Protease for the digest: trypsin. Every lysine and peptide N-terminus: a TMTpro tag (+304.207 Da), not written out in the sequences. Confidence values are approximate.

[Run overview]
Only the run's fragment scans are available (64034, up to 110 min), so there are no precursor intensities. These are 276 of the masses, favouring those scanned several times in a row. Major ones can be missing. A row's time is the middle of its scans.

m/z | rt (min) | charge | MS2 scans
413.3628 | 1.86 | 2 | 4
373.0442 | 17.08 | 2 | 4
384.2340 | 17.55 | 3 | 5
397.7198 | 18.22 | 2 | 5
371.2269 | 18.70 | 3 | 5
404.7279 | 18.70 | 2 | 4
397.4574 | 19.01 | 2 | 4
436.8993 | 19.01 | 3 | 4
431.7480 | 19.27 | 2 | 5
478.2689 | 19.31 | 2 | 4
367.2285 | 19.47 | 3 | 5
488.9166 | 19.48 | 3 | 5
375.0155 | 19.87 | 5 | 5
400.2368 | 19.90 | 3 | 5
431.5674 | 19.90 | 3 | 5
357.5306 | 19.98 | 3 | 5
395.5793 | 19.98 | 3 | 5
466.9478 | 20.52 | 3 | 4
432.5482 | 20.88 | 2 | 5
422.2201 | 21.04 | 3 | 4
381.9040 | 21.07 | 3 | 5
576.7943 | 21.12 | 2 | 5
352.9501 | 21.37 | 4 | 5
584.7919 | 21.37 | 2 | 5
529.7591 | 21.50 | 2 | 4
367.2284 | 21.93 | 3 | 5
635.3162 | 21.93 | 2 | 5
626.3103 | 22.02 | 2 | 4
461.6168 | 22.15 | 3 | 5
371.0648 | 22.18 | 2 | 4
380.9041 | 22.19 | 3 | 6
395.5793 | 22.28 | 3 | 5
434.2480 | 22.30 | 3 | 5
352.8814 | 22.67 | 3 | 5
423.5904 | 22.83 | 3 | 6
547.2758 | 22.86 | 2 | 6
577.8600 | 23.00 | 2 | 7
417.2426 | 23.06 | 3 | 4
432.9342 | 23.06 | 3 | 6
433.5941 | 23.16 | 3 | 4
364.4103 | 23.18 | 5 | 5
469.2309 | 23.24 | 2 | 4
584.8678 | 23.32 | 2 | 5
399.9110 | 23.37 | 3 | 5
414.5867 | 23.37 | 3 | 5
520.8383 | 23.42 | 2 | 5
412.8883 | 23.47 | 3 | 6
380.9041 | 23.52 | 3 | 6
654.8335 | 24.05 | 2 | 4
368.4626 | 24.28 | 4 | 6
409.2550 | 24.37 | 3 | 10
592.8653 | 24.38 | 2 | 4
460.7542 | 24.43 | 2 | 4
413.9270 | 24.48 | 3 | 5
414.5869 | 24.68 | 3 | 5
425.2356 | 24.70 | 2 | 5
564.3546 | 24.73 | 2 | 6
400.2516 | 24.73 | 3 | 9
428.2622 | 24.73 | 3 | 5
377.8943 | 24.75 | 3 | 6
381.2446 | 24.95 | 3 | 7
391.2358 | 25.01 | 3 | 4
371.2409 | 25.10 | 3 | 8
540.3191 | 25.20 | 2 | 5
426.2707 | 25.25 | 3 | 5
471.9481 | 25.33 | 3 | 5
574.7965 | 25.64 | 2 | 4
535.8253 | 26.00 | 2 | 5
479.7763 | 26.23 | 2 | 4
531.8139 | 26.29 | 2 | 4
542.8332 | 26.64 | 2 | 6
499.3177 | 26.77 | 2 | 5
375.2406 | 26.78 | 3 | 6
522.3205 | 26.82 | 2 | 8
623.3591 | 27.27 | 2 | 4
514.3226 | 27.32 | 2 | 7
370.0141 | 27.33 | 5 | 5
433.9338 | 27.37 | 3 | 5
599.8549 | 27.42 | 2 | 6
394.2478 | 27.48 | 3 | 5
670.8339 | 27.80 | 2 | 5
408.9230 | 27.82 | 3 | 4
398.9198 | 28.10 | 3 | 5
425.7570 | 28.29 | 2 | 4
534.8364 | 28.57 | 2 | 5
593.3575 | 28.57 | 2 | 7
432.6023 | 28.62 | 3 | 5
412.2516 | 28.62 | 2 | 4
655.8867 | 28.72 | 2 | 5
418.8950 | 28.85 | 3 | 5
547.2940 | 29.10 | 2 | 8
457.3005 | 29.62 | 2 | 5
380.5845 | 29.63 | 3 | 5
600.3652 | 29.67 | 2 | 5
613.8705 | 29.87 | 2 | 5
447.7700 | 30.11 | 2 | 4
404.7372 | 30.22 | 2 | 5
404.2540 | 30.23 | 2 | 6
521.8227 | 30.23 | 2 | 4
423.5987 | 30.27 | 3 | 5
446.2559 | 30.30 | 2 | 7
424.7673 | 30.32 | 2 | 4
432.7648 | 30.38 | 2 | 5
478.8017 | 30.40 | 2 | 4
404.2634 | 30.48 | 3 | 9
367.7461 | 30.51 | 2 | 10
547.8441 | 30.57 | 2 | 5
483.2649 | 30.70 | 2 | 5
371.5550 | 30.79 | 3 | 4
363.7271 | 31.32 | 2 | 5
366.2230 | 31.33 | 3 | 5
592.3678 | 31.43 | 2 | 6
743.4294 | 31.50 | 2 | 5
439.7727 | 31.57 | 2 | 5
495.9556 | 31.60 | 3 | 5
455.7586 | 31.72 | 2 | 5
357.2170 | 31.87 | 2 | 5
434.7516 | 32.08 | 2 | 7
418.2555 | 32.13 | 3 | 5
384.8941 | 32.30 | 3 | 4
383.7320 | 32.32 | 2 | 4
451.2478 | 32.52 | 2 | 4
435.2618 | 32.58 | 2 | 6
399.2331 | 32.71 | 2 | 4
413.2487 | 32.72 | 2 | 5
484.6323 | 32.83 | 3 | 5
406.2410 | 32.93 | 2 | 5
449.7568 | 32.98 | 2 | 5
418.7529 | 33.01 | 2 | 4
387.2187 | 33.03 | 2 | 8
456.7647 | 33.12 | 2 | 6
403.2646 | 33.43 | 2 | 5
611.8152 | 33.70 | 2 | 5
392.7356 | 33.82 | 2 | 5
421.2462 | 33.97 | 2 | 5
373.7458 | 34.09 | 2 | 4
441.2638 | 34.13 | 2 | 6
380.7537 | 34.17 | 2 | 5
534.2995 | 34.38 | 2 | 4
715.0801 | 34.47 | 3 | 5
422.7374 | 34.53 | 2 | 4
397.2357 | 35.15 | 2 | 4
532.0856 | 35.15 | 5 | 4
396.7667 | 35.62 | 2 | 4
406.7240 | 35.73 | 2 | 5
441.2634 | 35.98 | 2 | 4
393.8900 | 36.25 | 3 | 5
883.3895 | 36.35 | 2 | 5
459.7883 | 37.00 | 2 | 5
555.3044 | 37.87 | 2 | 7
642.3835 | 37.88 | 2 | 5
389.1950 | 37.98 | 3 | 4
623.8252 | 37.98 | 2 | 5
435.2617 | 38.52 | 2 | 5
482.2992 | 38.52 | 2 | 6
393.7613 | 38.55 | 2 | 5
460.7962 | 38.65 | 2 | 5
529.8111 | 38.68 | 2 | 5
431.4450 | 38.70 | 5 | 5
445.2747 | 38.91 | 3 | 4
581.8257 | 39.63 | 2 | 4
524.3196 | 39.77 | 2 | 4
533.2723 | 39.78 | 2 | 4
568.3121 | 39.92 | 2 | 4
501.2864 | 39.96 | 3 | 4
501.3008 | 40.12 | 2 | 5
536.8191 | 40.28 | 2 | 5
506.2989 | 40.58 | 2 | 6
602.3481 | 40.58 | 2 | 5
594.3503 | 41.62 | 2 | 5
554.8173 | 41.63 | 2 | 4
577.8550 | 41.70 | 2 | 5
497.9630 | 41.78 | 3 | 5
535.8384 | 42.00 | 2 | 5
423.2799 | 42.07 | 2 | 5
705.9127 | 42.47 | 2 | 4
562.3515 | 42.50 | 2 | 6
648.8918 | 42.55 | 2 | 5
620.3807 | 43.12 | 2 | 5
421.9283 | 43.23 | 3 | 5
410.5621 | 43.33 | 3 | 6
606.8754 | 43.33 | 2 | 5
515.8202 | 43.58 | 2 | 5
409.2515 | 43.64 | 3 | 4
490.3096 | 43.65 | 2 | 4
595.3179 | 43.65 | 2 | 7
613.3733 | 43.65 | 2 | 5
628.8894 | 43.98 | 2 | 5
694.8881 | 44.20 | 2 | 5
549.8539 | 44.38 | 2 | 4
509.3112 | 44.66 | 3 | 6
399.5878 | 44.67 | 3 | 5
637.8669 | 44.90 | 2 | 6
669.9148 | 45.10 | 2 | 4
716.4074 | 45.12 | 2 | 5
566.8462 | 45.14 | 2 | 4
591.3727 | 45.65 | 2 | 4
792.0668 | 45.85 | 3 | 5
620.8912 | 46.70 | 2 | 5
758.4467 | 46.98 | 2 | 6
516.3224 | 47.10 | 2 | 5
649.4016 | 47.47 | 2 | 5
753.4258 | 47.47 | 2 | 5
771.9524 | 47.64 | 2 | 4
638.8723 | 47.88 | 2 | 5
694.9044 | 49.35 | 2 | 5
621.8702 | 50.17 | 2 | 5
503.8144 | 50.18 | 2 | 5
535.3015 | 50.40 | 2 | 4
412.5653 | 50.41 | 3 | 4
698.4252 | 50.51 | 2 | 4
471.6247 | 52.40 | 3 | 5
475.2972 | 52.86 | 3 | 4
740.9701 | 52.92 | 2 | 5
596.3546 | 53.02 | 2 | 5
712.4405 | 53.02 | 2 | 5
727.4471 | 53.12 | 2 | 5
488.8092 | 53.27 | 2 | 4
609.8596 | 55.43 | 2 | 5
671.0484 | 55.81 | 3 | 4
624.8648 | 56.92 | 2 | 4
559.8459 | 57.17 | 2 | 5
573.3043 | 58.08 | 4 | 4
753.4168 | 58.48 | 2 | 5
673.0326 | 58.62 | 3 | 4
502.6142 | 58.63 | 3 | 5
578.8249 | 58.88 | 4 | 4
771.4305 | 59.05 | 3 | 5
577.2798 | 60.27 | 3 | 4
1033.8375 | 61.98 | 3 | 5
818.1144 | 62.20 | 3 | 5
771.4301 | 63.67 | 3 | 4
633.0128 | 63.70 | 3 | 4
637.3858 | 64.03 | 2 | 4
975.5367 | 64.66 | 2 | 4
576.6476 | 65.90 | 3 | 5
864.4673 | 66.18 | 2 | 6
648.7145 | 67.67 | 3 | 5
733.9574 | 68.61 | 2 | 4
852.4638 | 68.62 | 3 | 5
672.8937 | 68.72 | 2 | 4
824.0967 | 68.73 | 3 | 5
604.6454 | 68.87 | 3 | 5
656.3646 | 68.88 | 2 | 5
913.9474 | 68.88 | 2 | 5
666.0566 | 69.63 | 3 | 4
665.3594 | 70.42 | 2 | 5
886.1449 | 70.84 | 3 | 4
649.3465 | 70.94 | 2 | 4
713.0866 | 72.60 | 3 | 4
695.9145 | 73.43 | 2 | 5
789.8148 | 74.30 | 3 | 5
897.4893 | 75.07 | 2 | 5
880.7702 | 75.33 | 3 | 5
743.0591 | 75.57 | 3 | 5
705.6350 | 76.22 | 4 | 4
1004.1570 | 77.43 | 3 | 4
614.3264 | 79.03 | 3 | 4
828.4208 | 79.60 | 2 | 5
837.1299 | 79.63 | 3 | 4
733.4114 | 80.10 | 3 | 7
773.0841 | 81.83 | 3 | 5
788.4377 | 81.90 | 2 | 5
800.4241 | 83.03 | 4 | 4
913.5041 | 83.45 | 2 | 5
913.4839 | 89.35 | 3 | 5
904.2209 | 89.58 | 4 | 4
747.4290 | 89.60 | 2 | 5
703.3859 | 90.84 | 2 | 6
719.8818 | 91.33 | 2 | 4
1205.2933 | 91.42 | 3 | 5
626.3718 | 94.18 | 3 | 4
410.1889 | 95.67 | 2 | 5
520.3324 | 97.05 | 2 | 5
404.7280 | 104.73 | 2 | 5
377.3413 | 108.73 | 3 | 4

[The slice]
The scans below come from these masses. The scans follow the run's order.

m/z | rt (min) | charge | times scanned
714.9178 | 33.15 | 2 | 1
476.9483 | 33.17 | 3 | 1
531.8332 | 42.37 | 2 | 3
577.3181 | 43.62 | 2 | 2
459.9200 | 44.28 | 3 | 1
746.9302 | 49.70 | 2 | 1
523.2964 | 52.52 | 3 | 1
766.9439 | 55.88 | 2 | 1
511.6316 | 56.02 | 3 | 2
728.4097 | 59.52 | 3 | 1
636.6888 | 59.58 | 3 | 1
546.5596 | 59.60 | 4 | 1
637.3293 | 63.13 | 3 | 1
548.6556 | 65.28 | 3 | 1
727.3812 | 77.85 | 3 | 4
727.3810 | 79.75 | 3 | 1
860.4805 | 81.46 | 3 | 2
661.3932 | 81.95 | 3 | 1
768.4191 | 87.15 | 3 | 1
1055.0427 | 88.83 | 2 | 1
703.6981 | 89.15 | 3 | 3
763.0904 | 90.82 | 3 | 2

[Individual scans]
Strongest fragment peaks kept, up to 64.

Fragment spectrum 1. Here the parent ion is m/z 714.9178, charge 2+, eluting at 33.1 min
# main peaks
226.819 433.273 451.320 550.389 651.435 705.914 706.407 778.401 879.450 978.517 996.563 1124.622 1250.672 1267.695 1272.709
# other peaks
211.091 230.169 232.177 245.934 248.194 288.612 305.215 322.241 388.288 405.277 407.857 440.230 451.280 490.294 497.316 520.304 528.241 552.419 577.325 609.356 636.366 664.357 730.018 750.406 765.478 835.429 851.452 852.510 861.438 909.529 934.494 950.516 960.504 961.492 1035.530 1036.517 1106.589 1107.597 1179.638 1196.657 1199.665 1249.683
Ranked matches:
* QSGSNTVK, 0.99
Assigned peaks: 305.215 is tag ion, 405.277 is a1+, 433.273 is b1+, 451.320 is y1+, 520.304 is b2+, 550.389 is y2+, 577.325 is b3+, 636.366 is a4+, 651.435 is y3+, 664.357 is b4+, 705.914 is precursor-H2O++, 706.407 is precursor-NH3++, 750.406 is a5+, 765.478 is y4+, 778.401 is b5+, 851.452 is a6+, 852.510 is y5+, 861.438 is b6-H2O+, 879.450 is b6+, 909.529 is y6+, 950.516 is a7+, 960.504 is b7-H2O+, 961.492 is b7-NH3+, 978.517 is b7+, 996.563 is y7+

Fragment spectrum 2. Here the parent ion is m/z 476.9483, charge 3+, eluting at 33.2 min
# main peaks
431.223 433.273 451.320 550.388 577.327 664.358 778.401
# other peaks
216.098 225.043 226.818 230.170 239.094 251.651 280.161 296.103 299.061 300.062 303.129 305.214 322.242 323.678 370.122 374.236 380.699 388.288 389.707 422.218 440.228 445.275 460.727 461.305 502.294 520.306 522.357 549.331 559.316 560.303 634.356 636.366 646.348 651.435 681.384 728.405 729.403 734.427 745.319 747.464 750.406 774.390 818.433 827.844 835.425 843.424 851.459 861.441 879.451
Same neutral mass as scan 1, in a different charge state and at about the same time. Shared peaks include that scan's b2+, b3+, b4+, b5+, b6+, y1+, y2+ and y3+.
Ranked matches:
* QSGSNTVK, 0.99
Assigned peaks: 216.098 is internal NT, 303.129 is internal SNT, 305.214 is tag ion, 374.236 is y4-H2O++, 433.273 is b1+, 451.320 is y1+, 502.294 is b2-H2O+, 520.306 is b2+, 549.331 is a3+, 550.388 is y2+, 559.316 is b3-H2O+, 560.303 is b3-NH3+, 577.327 is b3+, 636.366 is a4+, 646.348 is b4-H2O+, 651.435 is y3+, 664.358 is b4+, 747.464 is y4-H2O+, 750.406 is a5+, 778.401 is b5+, 851.459 is a6+, 861.441 is b6-H2O+, 879.451 is b6+

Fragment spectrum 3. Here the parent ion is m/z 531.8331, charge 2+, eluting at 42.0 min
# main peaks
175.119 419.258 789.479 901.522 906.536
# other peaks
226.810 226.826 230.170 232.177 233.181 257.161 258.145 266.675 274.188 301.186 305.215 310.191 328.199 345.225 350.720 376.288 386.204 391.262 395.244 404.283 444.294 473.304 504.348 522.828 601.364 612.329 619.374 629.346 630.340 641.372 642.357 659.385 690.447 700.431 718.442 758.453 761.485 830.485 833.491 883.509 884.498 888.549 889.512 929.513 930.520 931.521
Ranked matches:
* VQSVAVR, 0.99
Assigned peaks: 175.119 is y1+, 257.161 is y2-NH3+, 258.145 is internal SVA, 274.188 is y2+, 305.215 is tag ion, 328.199 is y3-NH3+, 345.225 is y3+, 376.288 is a1+, 386.204 is internal QSVA, 404.283 is b1+, 444.294 is y4+, 504.348 is a2+, 522.828 is precursor-H2O++, 601.364 is b3-H2O+, 619.374 is b3+, 641.372 is y6-H2O+, 642.357 is y6-NH3+, 659.385 is y6+, 690.447 is a4+, 700.431 is b4-H2O+, 718.442 is b4+, 761.485 is a5+, 789.479 is b5+, 888.549 is b6+

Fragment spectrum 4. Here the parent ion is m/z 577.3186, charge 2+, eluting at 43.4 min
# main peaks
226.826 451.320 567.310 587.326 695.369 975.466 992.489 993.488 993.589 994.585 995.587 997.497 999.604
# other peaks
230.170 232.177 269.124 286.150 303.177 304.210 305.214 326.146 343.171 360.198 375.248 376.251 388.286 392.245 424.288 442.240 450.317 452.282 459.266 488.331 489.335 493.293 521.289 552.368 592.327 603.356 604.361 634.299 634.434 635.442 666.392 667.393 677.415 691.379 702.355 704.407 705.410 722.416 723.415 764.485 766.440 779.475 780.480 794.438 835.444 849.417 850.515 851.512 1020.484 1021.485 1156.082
Ranked matches:
* FDQVGQR, 0.90
Assigned peaks: 286.150 is y2-NH3+, 303.177 is y2+, 305.214 is tag ion, 343.171 is y3-NH3+, 360.198 is y3+, 424.288 is a1+, 442.240 is y4-NH3+, 452.282 is b1+, 459.266 is y4+, 567.310 is b2+, 587.326 is y5+, 695.369 is b3+, 702.355 is y6+, 766.440 is a4+, 794.438 is b4+

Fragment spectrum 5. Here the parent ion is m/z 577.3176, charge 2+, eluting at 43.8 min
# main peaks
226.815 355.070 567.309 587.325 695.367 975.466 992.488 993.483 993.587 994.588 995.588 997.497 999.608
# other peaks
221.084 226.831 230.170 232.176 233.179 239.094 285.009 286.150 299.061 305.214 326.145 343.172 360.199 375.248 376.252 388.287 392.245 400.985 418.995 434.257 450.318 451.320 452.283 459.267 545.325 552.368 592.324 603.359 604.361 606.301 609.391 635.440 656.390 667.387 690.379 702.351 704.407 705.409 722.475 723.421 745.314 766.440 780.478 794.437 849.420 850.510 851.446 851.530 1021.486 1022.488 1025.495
The same precursor as scan 4 and at about the same time. Recurring here: that scan's b1+, b2+, b3+, b4+, y3+, y4+, y5+ and y6+.
Ranked matches:
* FDQVGQR, 0.99
Assigned peaks: 286.150 is y2-NH3+, 305.214 is tag ion, 343.172 is y3-NH3+, 360.199 is y3+, 452.283 is b1+, 459.267 is y4+, 567.309 is b2+, 587.325 is y5+, 695.367 is b3+, 702.351 is y6+, 766.440 is a4+, 794.437 is b4+

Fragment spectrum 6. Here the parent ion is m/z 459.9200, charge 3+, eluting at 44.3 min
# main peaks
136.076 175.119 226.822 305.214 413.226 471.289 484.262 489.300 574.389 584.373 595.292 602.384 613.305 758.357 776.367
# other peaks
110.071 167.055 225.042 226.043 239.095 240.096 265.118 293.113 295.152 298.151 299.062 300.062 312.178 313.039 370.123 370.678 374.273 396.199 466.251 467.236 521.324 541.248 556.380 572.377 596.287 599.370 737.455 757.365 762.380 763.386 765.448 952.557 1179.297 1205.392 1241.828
Ranked matches:
* PSLYEATHR, 0.99
Assigned peaks: 110.071 is Imm-H, 136.076 is Imm-Y, 175.119 is y1+, 265.118 is internal YE-CO, 293.113 is internal YE, 295.152 is y2-NH3+, 298.151 is y5-H2O++, 305.214 is tag ion, 312.178 is y2+, 374.273 is a1+, 396.199 is y3-NH3+, 413.226 is y3+, 466.251 is y4-H2O+, 467.236 is y4-NH3+, 471.289 is b2-H2O+, 484.262 is y4+, 489.300 is b2+, 574.389 is a3+, 584.373 is b3-H2O+, 595.292 is y5-H2O+, 602.384 is b3+, 613.305 is y5+, 737.455 is a4+, 758.357 is y6-H2O+, 765.448 is b4+, 776.367 is y6+

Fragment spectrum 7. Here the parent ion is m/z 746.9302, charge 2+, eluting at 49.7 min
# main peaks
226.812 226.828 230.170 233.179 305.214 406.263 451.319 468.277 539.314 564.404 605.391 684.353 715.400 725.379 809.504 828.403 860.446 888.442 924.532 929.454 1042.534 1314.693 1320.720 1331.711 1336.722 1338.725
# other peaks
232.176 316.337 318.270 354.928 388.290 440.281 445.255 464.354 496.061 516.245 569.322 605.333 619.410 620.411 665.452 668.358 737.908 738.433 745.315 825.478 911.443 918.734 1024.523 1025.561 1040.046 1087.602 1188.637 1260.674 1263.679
Ranked matches:
* TYN[+0.9840]GSTLK, 0.99
Assigned peaks: 305.214 is tag ion, 406.263 is b1+, 451.319 is y1+, 564.404 is y2+, 569.322 is b2+, 665.452 is y3+, 684.353 is b3+, 809.504 is y5+, 828.403 is b5+, 911.443 is b6-H2O+, 924.532 is y6+, 929.454 is b6+, 1024.523 is b7-H2O+, 1042.534 is b7+, 1087.602 is y7+

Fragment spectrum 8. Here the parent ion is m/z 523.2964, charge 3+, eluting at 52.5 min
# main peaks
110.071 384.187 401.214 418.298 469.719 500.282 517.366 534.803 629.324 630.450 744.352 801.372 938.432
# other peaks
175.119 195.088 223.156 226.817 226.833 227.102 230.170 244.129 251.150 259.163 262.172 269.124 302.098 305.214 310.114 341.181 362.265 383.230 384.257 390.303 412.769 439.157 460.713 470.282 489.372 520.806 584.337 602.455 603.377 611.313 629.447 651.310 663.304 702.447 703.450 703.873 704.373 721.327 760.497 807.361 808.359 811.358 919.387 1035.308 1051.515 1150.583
Ranked matches:
* LVLHGDEVPER, 0.99
Assigned peaks: 110.071 is Imm-H, 175.119 is y1+, 195.088 is internal HG, 223.156 is internal LH-CO, 227.102 is internal PE, 251.150 is internal LH, 302.098 is internal GDE, 305.214 is tag ion, 310.114 is internal HGD, 384.187 is y3-NH3+, 384.257 is b4++, 390.303 is a1+, 401.214 is y3+, 412.769 is b5++, 418.298 is b1+, 439.157 is internal HGDE, 460.713 is y8-H2O++, 469.719 is y8++, 470.282 is b6++, 489.372 is a2+, 500.282 is y4+, 517.366 is b2+, 534.803 is b7++, 584.337 is b8++, 602.455 is a3+, 611.313 is y5-H2O+, 629.324 is y5+, 630.450 is b3+, 744.352 is y6+, 801.372 is y7+, 938.432 is y8+, 1051.515 is y9+, 1150.583 is y10+

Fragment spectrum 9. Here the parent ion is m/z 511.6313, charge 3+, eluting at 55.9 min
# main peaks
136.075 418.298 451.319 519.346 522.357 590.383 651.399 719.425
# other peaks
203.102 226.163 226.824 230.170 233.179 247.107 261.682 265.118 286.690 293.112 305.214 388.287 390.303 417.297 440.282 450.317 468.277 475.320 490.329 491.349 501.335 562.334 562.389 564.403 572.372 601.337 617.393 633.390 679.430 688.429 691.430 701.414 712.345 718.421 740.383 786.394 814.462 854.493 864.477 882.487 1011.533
Ranked matches:
* LTAEYEAK, 0.99
Assigned peaks: 136.075 is Imm-Y, 226.163 is y1++, 261.682 is y2++, 265.118 is internal EY-CO, 293.112 is internal EY, 305.214 is tag ion, 390.303 is a1+, 418.298 is b1+, 451.319 is y1+, 491.349 is a2+, 501.335 is b2-H2O+, 519.346 is b2+, 522.357 is y2+, 562.389 is a3+, 572.372 is b3-H2O+, 590.383 is b3+, 633.390 is y3-H2O+, 651.399 is y3+, 691.430 is a4+, 701.414 is b4-H2O+, 719.425 is b4+, 814.462 is y4+, 854.493 is a5+, 864.477 is b5-H2O+, 882.487 is b5+, 1011.533 is b6+

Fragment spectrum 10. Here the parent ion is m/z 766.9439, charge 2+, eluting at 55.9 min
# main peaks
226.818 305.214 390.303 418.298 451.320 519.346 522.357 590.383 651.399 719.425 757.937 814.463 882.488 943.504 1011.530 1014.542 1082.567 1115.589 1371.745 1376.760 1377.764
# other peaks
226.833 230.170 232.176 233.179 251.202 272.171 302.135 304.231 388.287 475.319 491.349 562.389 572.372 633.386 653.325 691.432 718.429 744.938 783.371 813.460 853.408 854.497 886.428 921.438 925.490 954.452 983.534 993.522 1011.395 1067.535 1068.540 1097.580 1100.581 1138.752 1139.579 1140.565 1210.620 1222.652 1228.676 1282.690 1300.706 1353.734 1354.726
Same neutral mass as scan 9, at another charge and at about the same time. Recurring here: that scan's b3+, b4+, b5+, b6+, y1+, y2+, y3+ and y4+.
Ranked matches:
* LTAEYEAK, 0.99
Assigned peaks: 302.135 is internal TAE, 305.214 is tag ion, 390.303 is a1+, 418.298 is b1+, 451.320 is y1+, 491.349 is a2+, 519.346 is b2+, 522.357 is y2+, 562.389 is a3+, 572.372 is b3-H2O+, 590.383 is b3+, 633.386 is y3-H2O+, 651.399 is y3+, 691.432 is a4+, 719.425 is b4+, 757.937 is precursor-H2O++, 814.463 is y4+, 854.497 is a5+, 882.488 is b5+, 925.490 is y5-H2O+, 943.504 is y5+, 983.534 is a6+, 993.522 is b6-H2O+, 1011.530 is b6+, 1014.542 is y6+, 1082.567 is b7+, 1097.580 is y7-H2O+, 1115.589 is y7+

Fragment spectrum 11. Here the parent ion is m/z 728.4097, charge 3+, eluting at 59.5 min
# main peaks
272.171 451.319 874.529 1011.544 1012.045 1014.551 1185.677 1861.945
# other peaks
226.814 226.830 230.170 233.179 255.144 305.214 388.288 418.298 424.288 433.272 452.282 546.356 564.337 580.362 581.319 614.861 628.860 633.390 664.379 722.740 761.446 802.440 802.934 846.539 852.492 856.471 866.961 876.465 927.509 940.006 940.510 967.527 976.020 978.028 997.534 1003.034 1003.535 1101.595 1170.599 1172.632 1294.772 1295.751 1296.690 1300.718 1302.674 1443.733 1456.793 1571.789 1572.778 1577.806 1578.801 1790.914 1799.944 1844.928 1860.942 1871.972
Ranked matches:
* FEKNEAEFEK, 0.90
Assigned peaks: 305.214 is tag ion, 424.288 is a1+, 451.319 is y1+, 452.282 is b1+, 564.337 is b4++, 580.362 is y2+, 581.319 is b2+, 628.860 is b5++, 664.379 is b6++, 722.740 is precursor-NH3+++, 802.440 is b8++, 856.471 is y4+, 866.961 is b9++, 927.509 is y5+, 1170.599 is y7+, 1456.793 is b7+

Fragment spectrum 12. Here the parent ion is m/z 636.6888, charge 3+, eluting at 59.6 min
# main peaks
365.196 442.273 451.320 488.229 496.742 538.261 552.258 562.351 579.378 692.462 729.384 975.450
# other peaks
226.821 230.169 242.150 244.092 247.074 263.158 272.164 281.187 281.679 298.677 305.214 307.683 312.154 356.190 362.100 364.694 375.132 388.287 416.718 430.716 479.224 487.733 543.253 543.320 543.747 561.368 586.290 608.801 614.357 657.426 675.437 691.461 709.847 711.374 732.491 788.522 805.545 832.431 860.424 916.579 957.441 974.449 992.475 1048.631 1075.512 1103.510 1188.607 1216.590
Ranked matches:
* HTADMDQILQK, 0.99
Assigned peaks: 242.150 is internal QI, 244.092 is internal DQ, 247.074 is internal DM, 263.158 is b2-H2O++, 272.164 is b2++, 281.679 is y2-NH3++, 298.677 is b3-H2O++, 305.214 is tag ion, 307.683 is b3++, 356.190 is b4-H2O++, 362.100 is internal DMD, 365.196 is b4++, 375.132 is internal MDQ, 430.716 is b5++, 442.273 is b1+, 451.320 is y1+, 479.224 is b6-H2O++, 488.229 is b6++, 543.253 is b7-H2O++, 543.320 is b2+, 543.747 is b7-NH3++, 552.258 is b7++, 561.368 is y2-H2O+, 562.351 is y2-NH3+, 579.378 is y2+, 608.801 is b8++, 614.357 is b3+, 675.437 is y3-NH3+, 692.462 is y3+, 711.374 is b4-H2O+, 729.384 is b4+, 788.522 is y4-NH3+, 805.545 is y4+, 832.431 is a5+, 860.424 is b5+, 916.579 is y5-NH3+, 957.441 is b6-H2O+, 975.450 is b6+, 1048.631 is y6+, 1075.512 is a7+, 1103.510 is b7+, 1216.590 is b8+

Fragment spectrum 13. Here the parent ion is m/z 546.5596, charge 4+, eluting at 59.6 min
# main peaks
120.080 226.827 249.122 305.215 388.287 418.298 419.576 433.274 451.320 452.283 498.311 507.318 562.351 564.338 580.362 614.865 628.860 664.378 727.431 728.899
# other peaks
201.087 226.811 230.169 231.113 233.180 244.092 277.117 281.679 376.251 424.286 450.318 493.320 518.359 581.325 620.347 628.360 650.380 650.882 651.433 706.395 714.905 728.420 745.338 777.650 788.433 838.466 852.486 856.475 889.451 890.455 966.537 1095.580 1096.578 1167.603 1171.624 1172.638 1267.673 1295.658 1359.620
The same neutral mass as scan 11, in a different charge state and at about the same time. Shared peaks include scan 11's b1+, b2+, b4++, b5++, b6++, y1+, y2+ and y4+.
Ranked matches:
* FEKNEAEFEK, 0.99
Assigned peaks: 120.080 is Imm-F, 201.087 is internal EA, 244.092 is internal NE, 249.122 is internal EF-CO, 277.117 is internal EF, 281.679 is y2-H2O++, 305.215 is tag ion, 424.286 is a1+, 451.320 is y1+, 452.283 is b1+, 498.311 is b3-H2O++, 507.318 is b3++, 562.351 is y2-H2O+, 564.338 is b4++, 580.362 is y2+, 581.325 is b2+, 620.347 is b5-NH3++, 628.860 is b5++, 664.378 is b6++, 727.431 is y3+, 728.899 is b7++, 838.466 is y4-H2O+, 856.475 is y4+

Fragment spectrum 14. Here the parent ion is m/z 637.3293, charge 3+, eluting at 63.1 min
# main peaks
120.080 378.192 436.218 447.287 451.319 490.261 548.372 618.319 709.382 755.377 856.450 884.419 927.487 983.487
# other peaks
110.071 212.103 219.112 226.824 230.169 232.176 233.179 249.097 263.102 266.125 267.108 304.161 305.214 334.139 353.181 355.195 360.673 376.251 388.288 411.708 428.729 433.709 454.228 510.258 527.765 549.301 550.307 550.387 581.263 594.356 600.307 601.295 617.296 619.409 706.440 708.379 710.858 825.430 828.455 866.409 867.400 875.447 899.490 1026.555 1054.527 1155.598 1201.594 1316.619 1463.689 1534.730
Ranked matches:
* AAFDFAVEHQSVER, 0.99
Assigned peaks: 110.071 is Imm-H, 120.080 is Imm-F, 219.112 is internal AF, 249.097 is internal EH-H2O, 263.102 is internal FD, 266.125 is internal HQ, 267.108 is internal EH, 304.161 is y2+, 305.214 is tag ion, 334.139 is internal AFD, 376.251 is b1+, 378.192 is y6++, 433.709 is y7-H2O++, 447.287 is b2+, 490.261 is y4+, 527.765 is y9++, 594.356 is b3+, 600.307 is y5-H2O+, 601.295 is y10++, 618.319 is y5+, 709.382 is b4+, 710.858 is b10++, 755.377 is y6+, 828.455 is a5+, 856.450 is b5+, 866.409 is y7-H2O+, 867.400 is y7-NH3+, 884.419 is y7+, 899.490 is a6+, 927.487 is b6+, 983.487 is y8+, 1026.555 is b7+, 1054.527 is y9+, 1155.598 is b8+, 1201.594 is y10+, 1316.619 is y11+, 1463.689 is y12+, 1534.730 is y13+

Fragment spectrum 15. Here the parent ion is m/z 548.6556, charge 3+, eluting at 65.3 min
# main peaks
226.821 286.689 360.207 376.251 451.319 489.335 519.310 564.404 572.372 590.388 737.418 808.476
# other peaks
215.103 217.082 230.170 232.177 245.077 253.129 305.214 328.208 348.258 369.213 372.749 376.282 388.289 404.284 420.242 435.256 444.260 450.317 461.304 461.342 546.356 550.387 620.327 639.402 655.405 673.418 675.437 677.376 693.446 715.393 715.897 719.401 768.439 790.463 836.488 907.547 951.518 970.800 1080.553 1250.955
Ranked matches:
* AITM[+15.9949]VDELK, 0.99
Assigned peaks: 215.103 is internal VD, 217.082 is internal DE-CO, 245.077 is internal DE, 305.214 is tag ion, 348.258 is a1+, 376.251 is b1+, 451.319 is y1+, 461.342 is a2+, 489.335 is b2+, 564.404 is y2+, 572.372 is b3-H2O+, 590.388 is b3+, 673.418 is b4-CH4SO+, 675.437 is y3-H2O+, 693.446 is y3+, 719.401 is b4-H2O+, 737.418 is b4+, 790.463 is y4-H2O+, 808.476 is y4+, 836.488 is b5+, 907.547 is y5+, 951.518 is b6+, 1080.553 is b7+

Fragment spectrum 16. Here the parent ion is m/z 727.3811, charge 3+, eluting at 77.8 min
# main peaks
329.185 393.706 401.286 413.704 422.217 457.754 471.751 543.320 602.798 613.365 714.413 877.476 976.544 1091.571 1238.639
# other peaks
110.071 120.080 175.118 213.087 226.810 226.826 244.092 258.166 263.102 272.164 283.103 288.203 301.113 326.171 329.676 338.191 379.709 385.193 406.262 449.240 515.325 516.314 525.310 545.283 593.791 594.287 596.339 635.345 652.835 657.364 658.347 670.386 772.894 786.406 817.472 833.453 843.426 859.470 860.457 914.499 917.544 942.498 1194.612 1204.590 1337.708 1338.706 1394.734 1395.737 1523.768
Ranked matches:
* THN[+0.9840]QGVFDVYTPDILR, 0.60
* THNQ[+0.9840]GVFDVYTPDILR, 0.40
Assigned peaks, taking the likeliest candidate: 110.071 is Imm-H, 120.080 is Imm-F, 175.118 is y1+, 213.087 is internal PD, 244.092 is internal N[+0.9840]Q, 263.102 is internal FD, 272.164 is b2++, 288.203 is y2+, 301.113 is internal N[+0.9840]QG, 326.171 is internal PDI, 329.676 is b3++, 385.193 is b4-NH3++, 393.706 is b4++, 401.286 is y3+, 406.262 is b1+, 413.704 is b5-NH3++, 422.217 is b5++, 471.751 is b6++, 515.325 is a2+, 516.314 is y4+, 525.310 is b2-H2O+, 543.320 is b2+, 545.283 is b7++, 593.791 is b8-H2O++, 594.287 is b8-NH3++, 596.339 is y5-NH3+, 602.798 is b8++, 613.365 is y5+, 658.347 is b3+, 714.413 is y6+, 786.406 is b4+, 843.426 is b5+, 859.470 is y7-H2O+, 860.457 is y7-NH3+, 877.476 is y7+, 914.499 is a6+, 942.498 is b6+, 976.544 is y8+, 1091.571 is y9+, 1204.590 is b8+, 1238.639 is y10+, 1337.708 is y11+, 1338.706 is y11+ isotope, 1394.734 is y12+, 1395.737 is y12+ isotope

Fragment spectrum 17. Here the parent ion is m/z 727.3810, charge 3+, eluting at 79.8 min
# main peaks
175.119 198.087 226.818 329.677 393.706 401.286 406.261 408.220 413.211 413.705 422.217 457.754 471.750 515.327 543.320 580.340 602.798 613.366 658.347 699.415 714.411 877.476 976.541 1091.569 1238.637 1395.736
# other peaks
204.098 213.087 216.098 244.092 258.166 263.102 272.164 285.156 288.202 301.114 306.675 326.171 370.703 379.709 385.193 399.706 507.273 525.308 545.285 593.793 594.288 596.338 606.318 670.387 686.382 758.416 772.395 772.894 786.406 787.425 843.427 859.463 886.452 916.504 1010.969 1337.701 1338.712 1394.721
Ranked matches:
* THN[+0.9840]QGVFDVYTPDILR, 0.99
Assigned peaks: 175.119 is y1+, 213.087 is internal PD, 216.098 is internal N[+0.9840]Q-CO, 244.092 is internal N[+0.9840]Q, 263.102 is internal FD, 272.164 is b2++, 285.156 is internal QGV, 288.202 is y2+, 301.114 is internal N[+0.9840]QG, 326.171 is internal PDI, 329.677 is b3++, 385.193 is b4-NH3++, 393.706 is b4++, 401.286 is y3+, 406.261 is b1+, 413.211 is b5-H2O++, 413.705 is b5-NH3++, 422.217 is b5++, 471.750 is b6++, 515.327 is a2+, 525.308 is b2-H2O+, 543.320 is b2+, 545.285 is b7++, 593.793 is b8-H2O++, 594.288 is b8-NH3++, 596.338 is y5-NH3+, 602.798 is b8++, 613.366 is y5+, 658.347 is b3+, 714.411 is y6+, 786.406 is b4+, 843.427 is b5+, 859.463 is y7-H2O+, 877.476 is y7+, 976.541 is y8+, 1091.569 is y9+, 1238.637 is y10+, 1337.701 is y11+, 1394.721 is y12+, 1395.736 is y12+ isotope

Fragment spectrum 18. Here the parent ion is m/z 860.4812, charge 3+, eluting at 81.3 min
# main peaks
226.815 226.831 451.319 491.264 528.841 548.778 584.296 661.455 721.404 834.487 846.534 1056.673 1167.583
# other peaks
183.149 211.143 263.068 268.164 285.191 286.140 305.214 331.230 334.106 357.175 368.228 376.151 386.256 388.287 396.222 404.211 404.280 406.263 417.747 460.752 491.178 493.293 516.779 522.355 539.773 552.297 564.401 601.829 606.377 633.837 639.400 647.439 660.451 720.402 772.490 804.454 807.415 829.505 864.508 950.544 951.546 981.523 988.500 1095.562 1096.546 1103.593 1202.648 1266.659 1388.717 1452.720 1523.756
Ranked matches:
* TSLDLM[+15.9949]DAVADAPIGQPIK, 0.99
Assigned peaks: 183.149 is internal PI-CO, 211.143 is internal PI, 263.068 is internal M[+15.9949]D, 268.164 is internal PIG, 286.140 is internal DAV, 305.214 is tag ion, 331.230 is y3++, 334.106 is internal M[+15.9949]DA, 357.175 is internal DAVA, 376.151 is internal DLM[+15.9949], 396.222 is internal PIGQ, 406.263 is b1+, 451.319 is y1+, 491.178 is internal DLM[+15.9949]D, 493.293 is b2+, 528.841 is y7++, 564.401 is y2+, 606.377 is b3+, 661.455 is y3+, 721.404 is b4+, 772.490 is y4-NH3+, 829.505 is y5-NH3+, 834.487 is b5+, 846.534 is y5+, 981.523 is b6+, 1056.673 is y7+, 1096.546 is b7+, 1103.593 is b8-CH4SO+, 1167.583 is b8+, 1202.648 is b9-CH4SO+, 1266.659 is b9+, 1388.717 is b11-CH4SO+, 1452.720 is b11+, 1523.756 is b12+

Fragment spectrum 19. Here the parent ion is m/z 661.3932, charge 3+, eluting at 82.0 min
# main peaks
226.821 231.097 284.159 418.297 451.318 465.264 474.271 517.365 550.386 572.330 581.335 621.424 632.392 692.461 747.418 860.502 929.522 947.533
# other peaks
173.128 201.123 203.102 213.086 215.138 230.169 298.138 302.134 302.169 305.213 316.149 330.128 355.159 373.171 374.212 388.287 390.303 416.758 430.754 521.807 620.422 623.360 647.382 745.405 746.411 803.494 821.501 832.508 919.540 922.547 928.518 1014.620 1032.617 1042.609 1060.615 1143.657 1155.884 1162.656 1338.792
Ranked matches:
* IVDDISITEAAVK, 0.99
Assigned peaks: 173.128 is internal IS-CO, 201.123 is internal IS, 203.102 is internal TE-CO, 213.086 is internal TE-H2O, 215.138 is internal IT, 231.097 is internal TE, 284.159 is internal SIT-H2O, 298.138 is internal DIS-H2O, 302.134 is internal TEA, 302.169 is internal SIT, 305.213 is tag ion, 316.149 is internal DIS, 330.128 is internal VDD, 373.171 is internal TEAA, 390.303 is a1+, 418.297 is b1+, 451.318 is y1+, 517.365 is b2+, 550.386 is y2+, 621.424 is y3+, 632.392 is b3+, 692.461 is y4+, 747.418 is b4+, 803.494 is y5-H2O+, 821.501 is y5+, 832.508 is a5+, 860.502 is b5+, 919.540 is a6+, 922.547 is y6+, 929.522 is b6-H2O+, 947.533 is b6+, 1032.617 is a7+, 1042.609 is b7-H2O+, 1060.615 is b7+, 1143.657 is b8-H2O+

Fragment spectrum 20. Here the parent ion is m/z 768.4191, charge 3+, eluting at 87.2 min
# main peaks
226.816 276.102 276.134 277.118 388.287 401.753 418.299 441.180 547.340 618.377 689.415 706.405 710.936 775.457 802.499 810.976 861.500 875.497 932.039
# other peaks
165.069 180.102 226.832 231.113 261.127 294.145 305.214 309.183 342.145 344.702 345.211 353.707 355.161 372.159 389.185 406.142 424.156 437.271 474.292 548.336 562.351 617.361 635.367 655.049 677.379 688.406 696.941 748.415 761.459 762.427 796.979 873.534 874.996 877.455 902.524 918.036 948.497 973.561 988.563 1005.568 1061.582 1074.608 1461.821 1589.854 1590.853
Ranked matches:
* IEAALADKEAELM[+15.9949]QF, 0.99
Assigned peaks: 261.127 is internal LM[+15.9949], 276.102 is internal M[+15.9949]Q, 276.134 is y2-H2O+, 277.118 is y2-NH3+, 294.145 is y2+, 305.214 is tag ion, 389.185 is internal LM[+15.9949]Q, 418.299 is b1+, 424.156 is y3-NH3+, 441.180 is y3+, 547.340 is b2+, 548.336 is internal DK, 562.351 is internal KE, 618.377 is b3+, 677.379 is internal DKE, 689.415 is b4+, 710.936 is b8++, 748.415 is internal ADKE, 762.427 is internal KEAE, 775.457 is b9++, 802.499 is b5+, 810.976 is b10++, 873.534 is b6+, 875.497 is b11++, 932.039 is b12++, 988.563 is b7+

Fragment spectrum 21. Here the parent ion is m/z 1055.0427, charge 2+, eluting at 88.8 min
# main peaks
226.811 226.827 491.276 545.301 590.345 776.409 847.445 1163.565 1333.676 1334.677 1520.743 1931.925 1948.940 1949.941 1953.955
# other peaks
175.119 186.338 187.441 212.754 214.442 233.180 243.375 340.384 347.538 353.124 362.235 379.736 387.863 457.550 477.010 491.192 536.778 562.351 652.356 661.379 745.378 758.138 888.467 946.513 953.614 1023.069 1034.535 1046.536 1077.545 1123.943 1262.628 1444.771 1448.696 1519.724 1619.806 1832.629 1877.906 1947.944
Ranked matches:
* GEVADAVSGMLTELQER, 0.99
Assigned peaks: 175.119 is y1+, 362.235 is b1+, 491.276 is b2+, 545.301 is y4+, 562.351 is a3+, 590.345 is b3+, 661.379 is b4+, 776.409 is b5+, 847.445 is b6+, 888.467 is y7+, 946.513 is b7+, 1046.536 is precursor-NH3++, 1163.565 is y10+, 1262.628 is y11+, 1333.676 is y12+, 1334.677 is b11+, 1448.696 is y13+, 1519.724 is y14+

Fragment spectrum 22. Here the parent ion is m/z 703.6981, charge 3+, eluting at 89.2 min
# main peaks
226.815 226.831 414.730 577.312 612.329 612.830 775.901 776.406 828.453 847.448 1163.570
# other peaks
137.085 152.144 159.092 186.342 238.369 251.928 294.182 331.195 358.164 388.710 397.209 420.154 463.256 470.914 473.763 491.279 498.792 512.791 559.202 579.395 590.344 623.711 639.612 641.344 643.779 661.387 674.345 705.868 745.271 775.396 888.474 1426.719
Same neutral mass as scan 21, in a different charge state and at about the same time. Shared peaks include that scan's b2+, b3+, b4+, b5+, b6+, y7+ and y10+.
Ranked matches:
* GEVADAVSGMLTELQER, 0.99
Assigned peaks: 491.279 is b2+, 590.344 is b3+, 661.387 is b4+, 674.345 is y5+, 775.396 is y6+, 776.406 is b5+, 847.448 is b6+, 888.474 is y7+, 1163.570 is y10+

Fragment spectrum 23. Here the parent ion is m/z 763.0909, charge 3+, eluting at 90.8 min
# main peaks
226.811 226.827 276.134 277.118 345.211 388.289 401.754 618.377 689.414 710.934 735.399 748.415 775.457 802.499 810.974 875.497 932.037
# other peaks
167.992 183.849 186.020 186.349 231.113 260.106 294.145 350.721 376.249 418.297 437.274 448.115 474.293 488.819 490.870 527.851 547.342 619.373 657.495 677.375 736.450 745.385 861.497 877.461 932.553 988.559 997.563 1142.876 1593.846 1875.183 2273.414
Relative to scan 20, this peptide measures about 15.98 Da lighter. The peaks in common include that scan's b5+, b7+, b8++, b9++, b10++, b11++, b12++ and y2+.
Ranked matches:
* IEAALADKEAELMQF, 0.99
Assigned peaks: 260.106 is internal MQ, 276.134 is y2-H2O+, 277.118 is y2-NH3+, 294.145 is y2+, 418.297 is b1+, 547.342 is b2+, 618.377 is b3+, 619.373 is internal ADK, 677.375 is internal DKE, 689.414 is b4+, 710.934 is b8++, 748.415 is internal ADKE, 775.457 is b9++, 802.499 is b5+, 810.974 is b10++, 875.497 is b11++, 932.037 is b12++, 988.559 is b7+, 997.563 is b13++

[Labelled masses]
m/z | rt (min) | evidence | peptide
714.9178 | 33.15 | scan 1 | QSGSNTVK
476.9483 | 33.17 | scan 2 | QSGSNTVK
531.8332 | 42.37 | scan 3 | VQSVAVR
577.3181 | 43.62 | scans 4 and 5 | FDQVGQR
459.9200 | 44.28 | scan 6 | PSLYEATHR
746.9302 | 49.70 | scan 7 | TYN[+0.9840]GSTLK
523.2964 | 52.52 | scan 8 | LVLHGDEVPER
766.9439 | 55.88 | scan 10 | LTAEYEAK
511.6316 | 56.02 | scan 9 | LTAEYEAK
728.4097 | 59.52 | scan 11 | FEKNEAEFEK
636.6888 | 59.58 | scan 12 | HTADMDQILQK
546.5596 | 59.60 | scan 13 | FEKNEAEFEK
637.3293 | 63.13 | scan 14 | AAFDFAVEHQSVER
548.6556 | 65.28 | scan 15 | AITM[+15.9949]VDELK
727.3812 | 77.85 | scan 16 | THN[+0.9840]QGVFDVYTPDILR (site uncertain)
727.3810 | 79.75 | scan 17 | THN[+0.9840]QGVFDVYTPDILR
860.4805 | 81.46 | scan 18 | TSLDLM[+15.9949]DAVADAPIGQPIK
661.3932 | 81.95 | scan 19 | IVDDISITEAAVK
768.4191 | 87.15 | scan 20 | IEAALADKEAELM[+15.9949]QF
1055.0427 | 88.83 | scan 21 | GEVADAVSGMLTELQER
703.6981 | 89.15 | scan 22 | GEVADAVSGMLTELQER
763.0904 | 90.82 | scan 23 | IEAALADKEAELMQF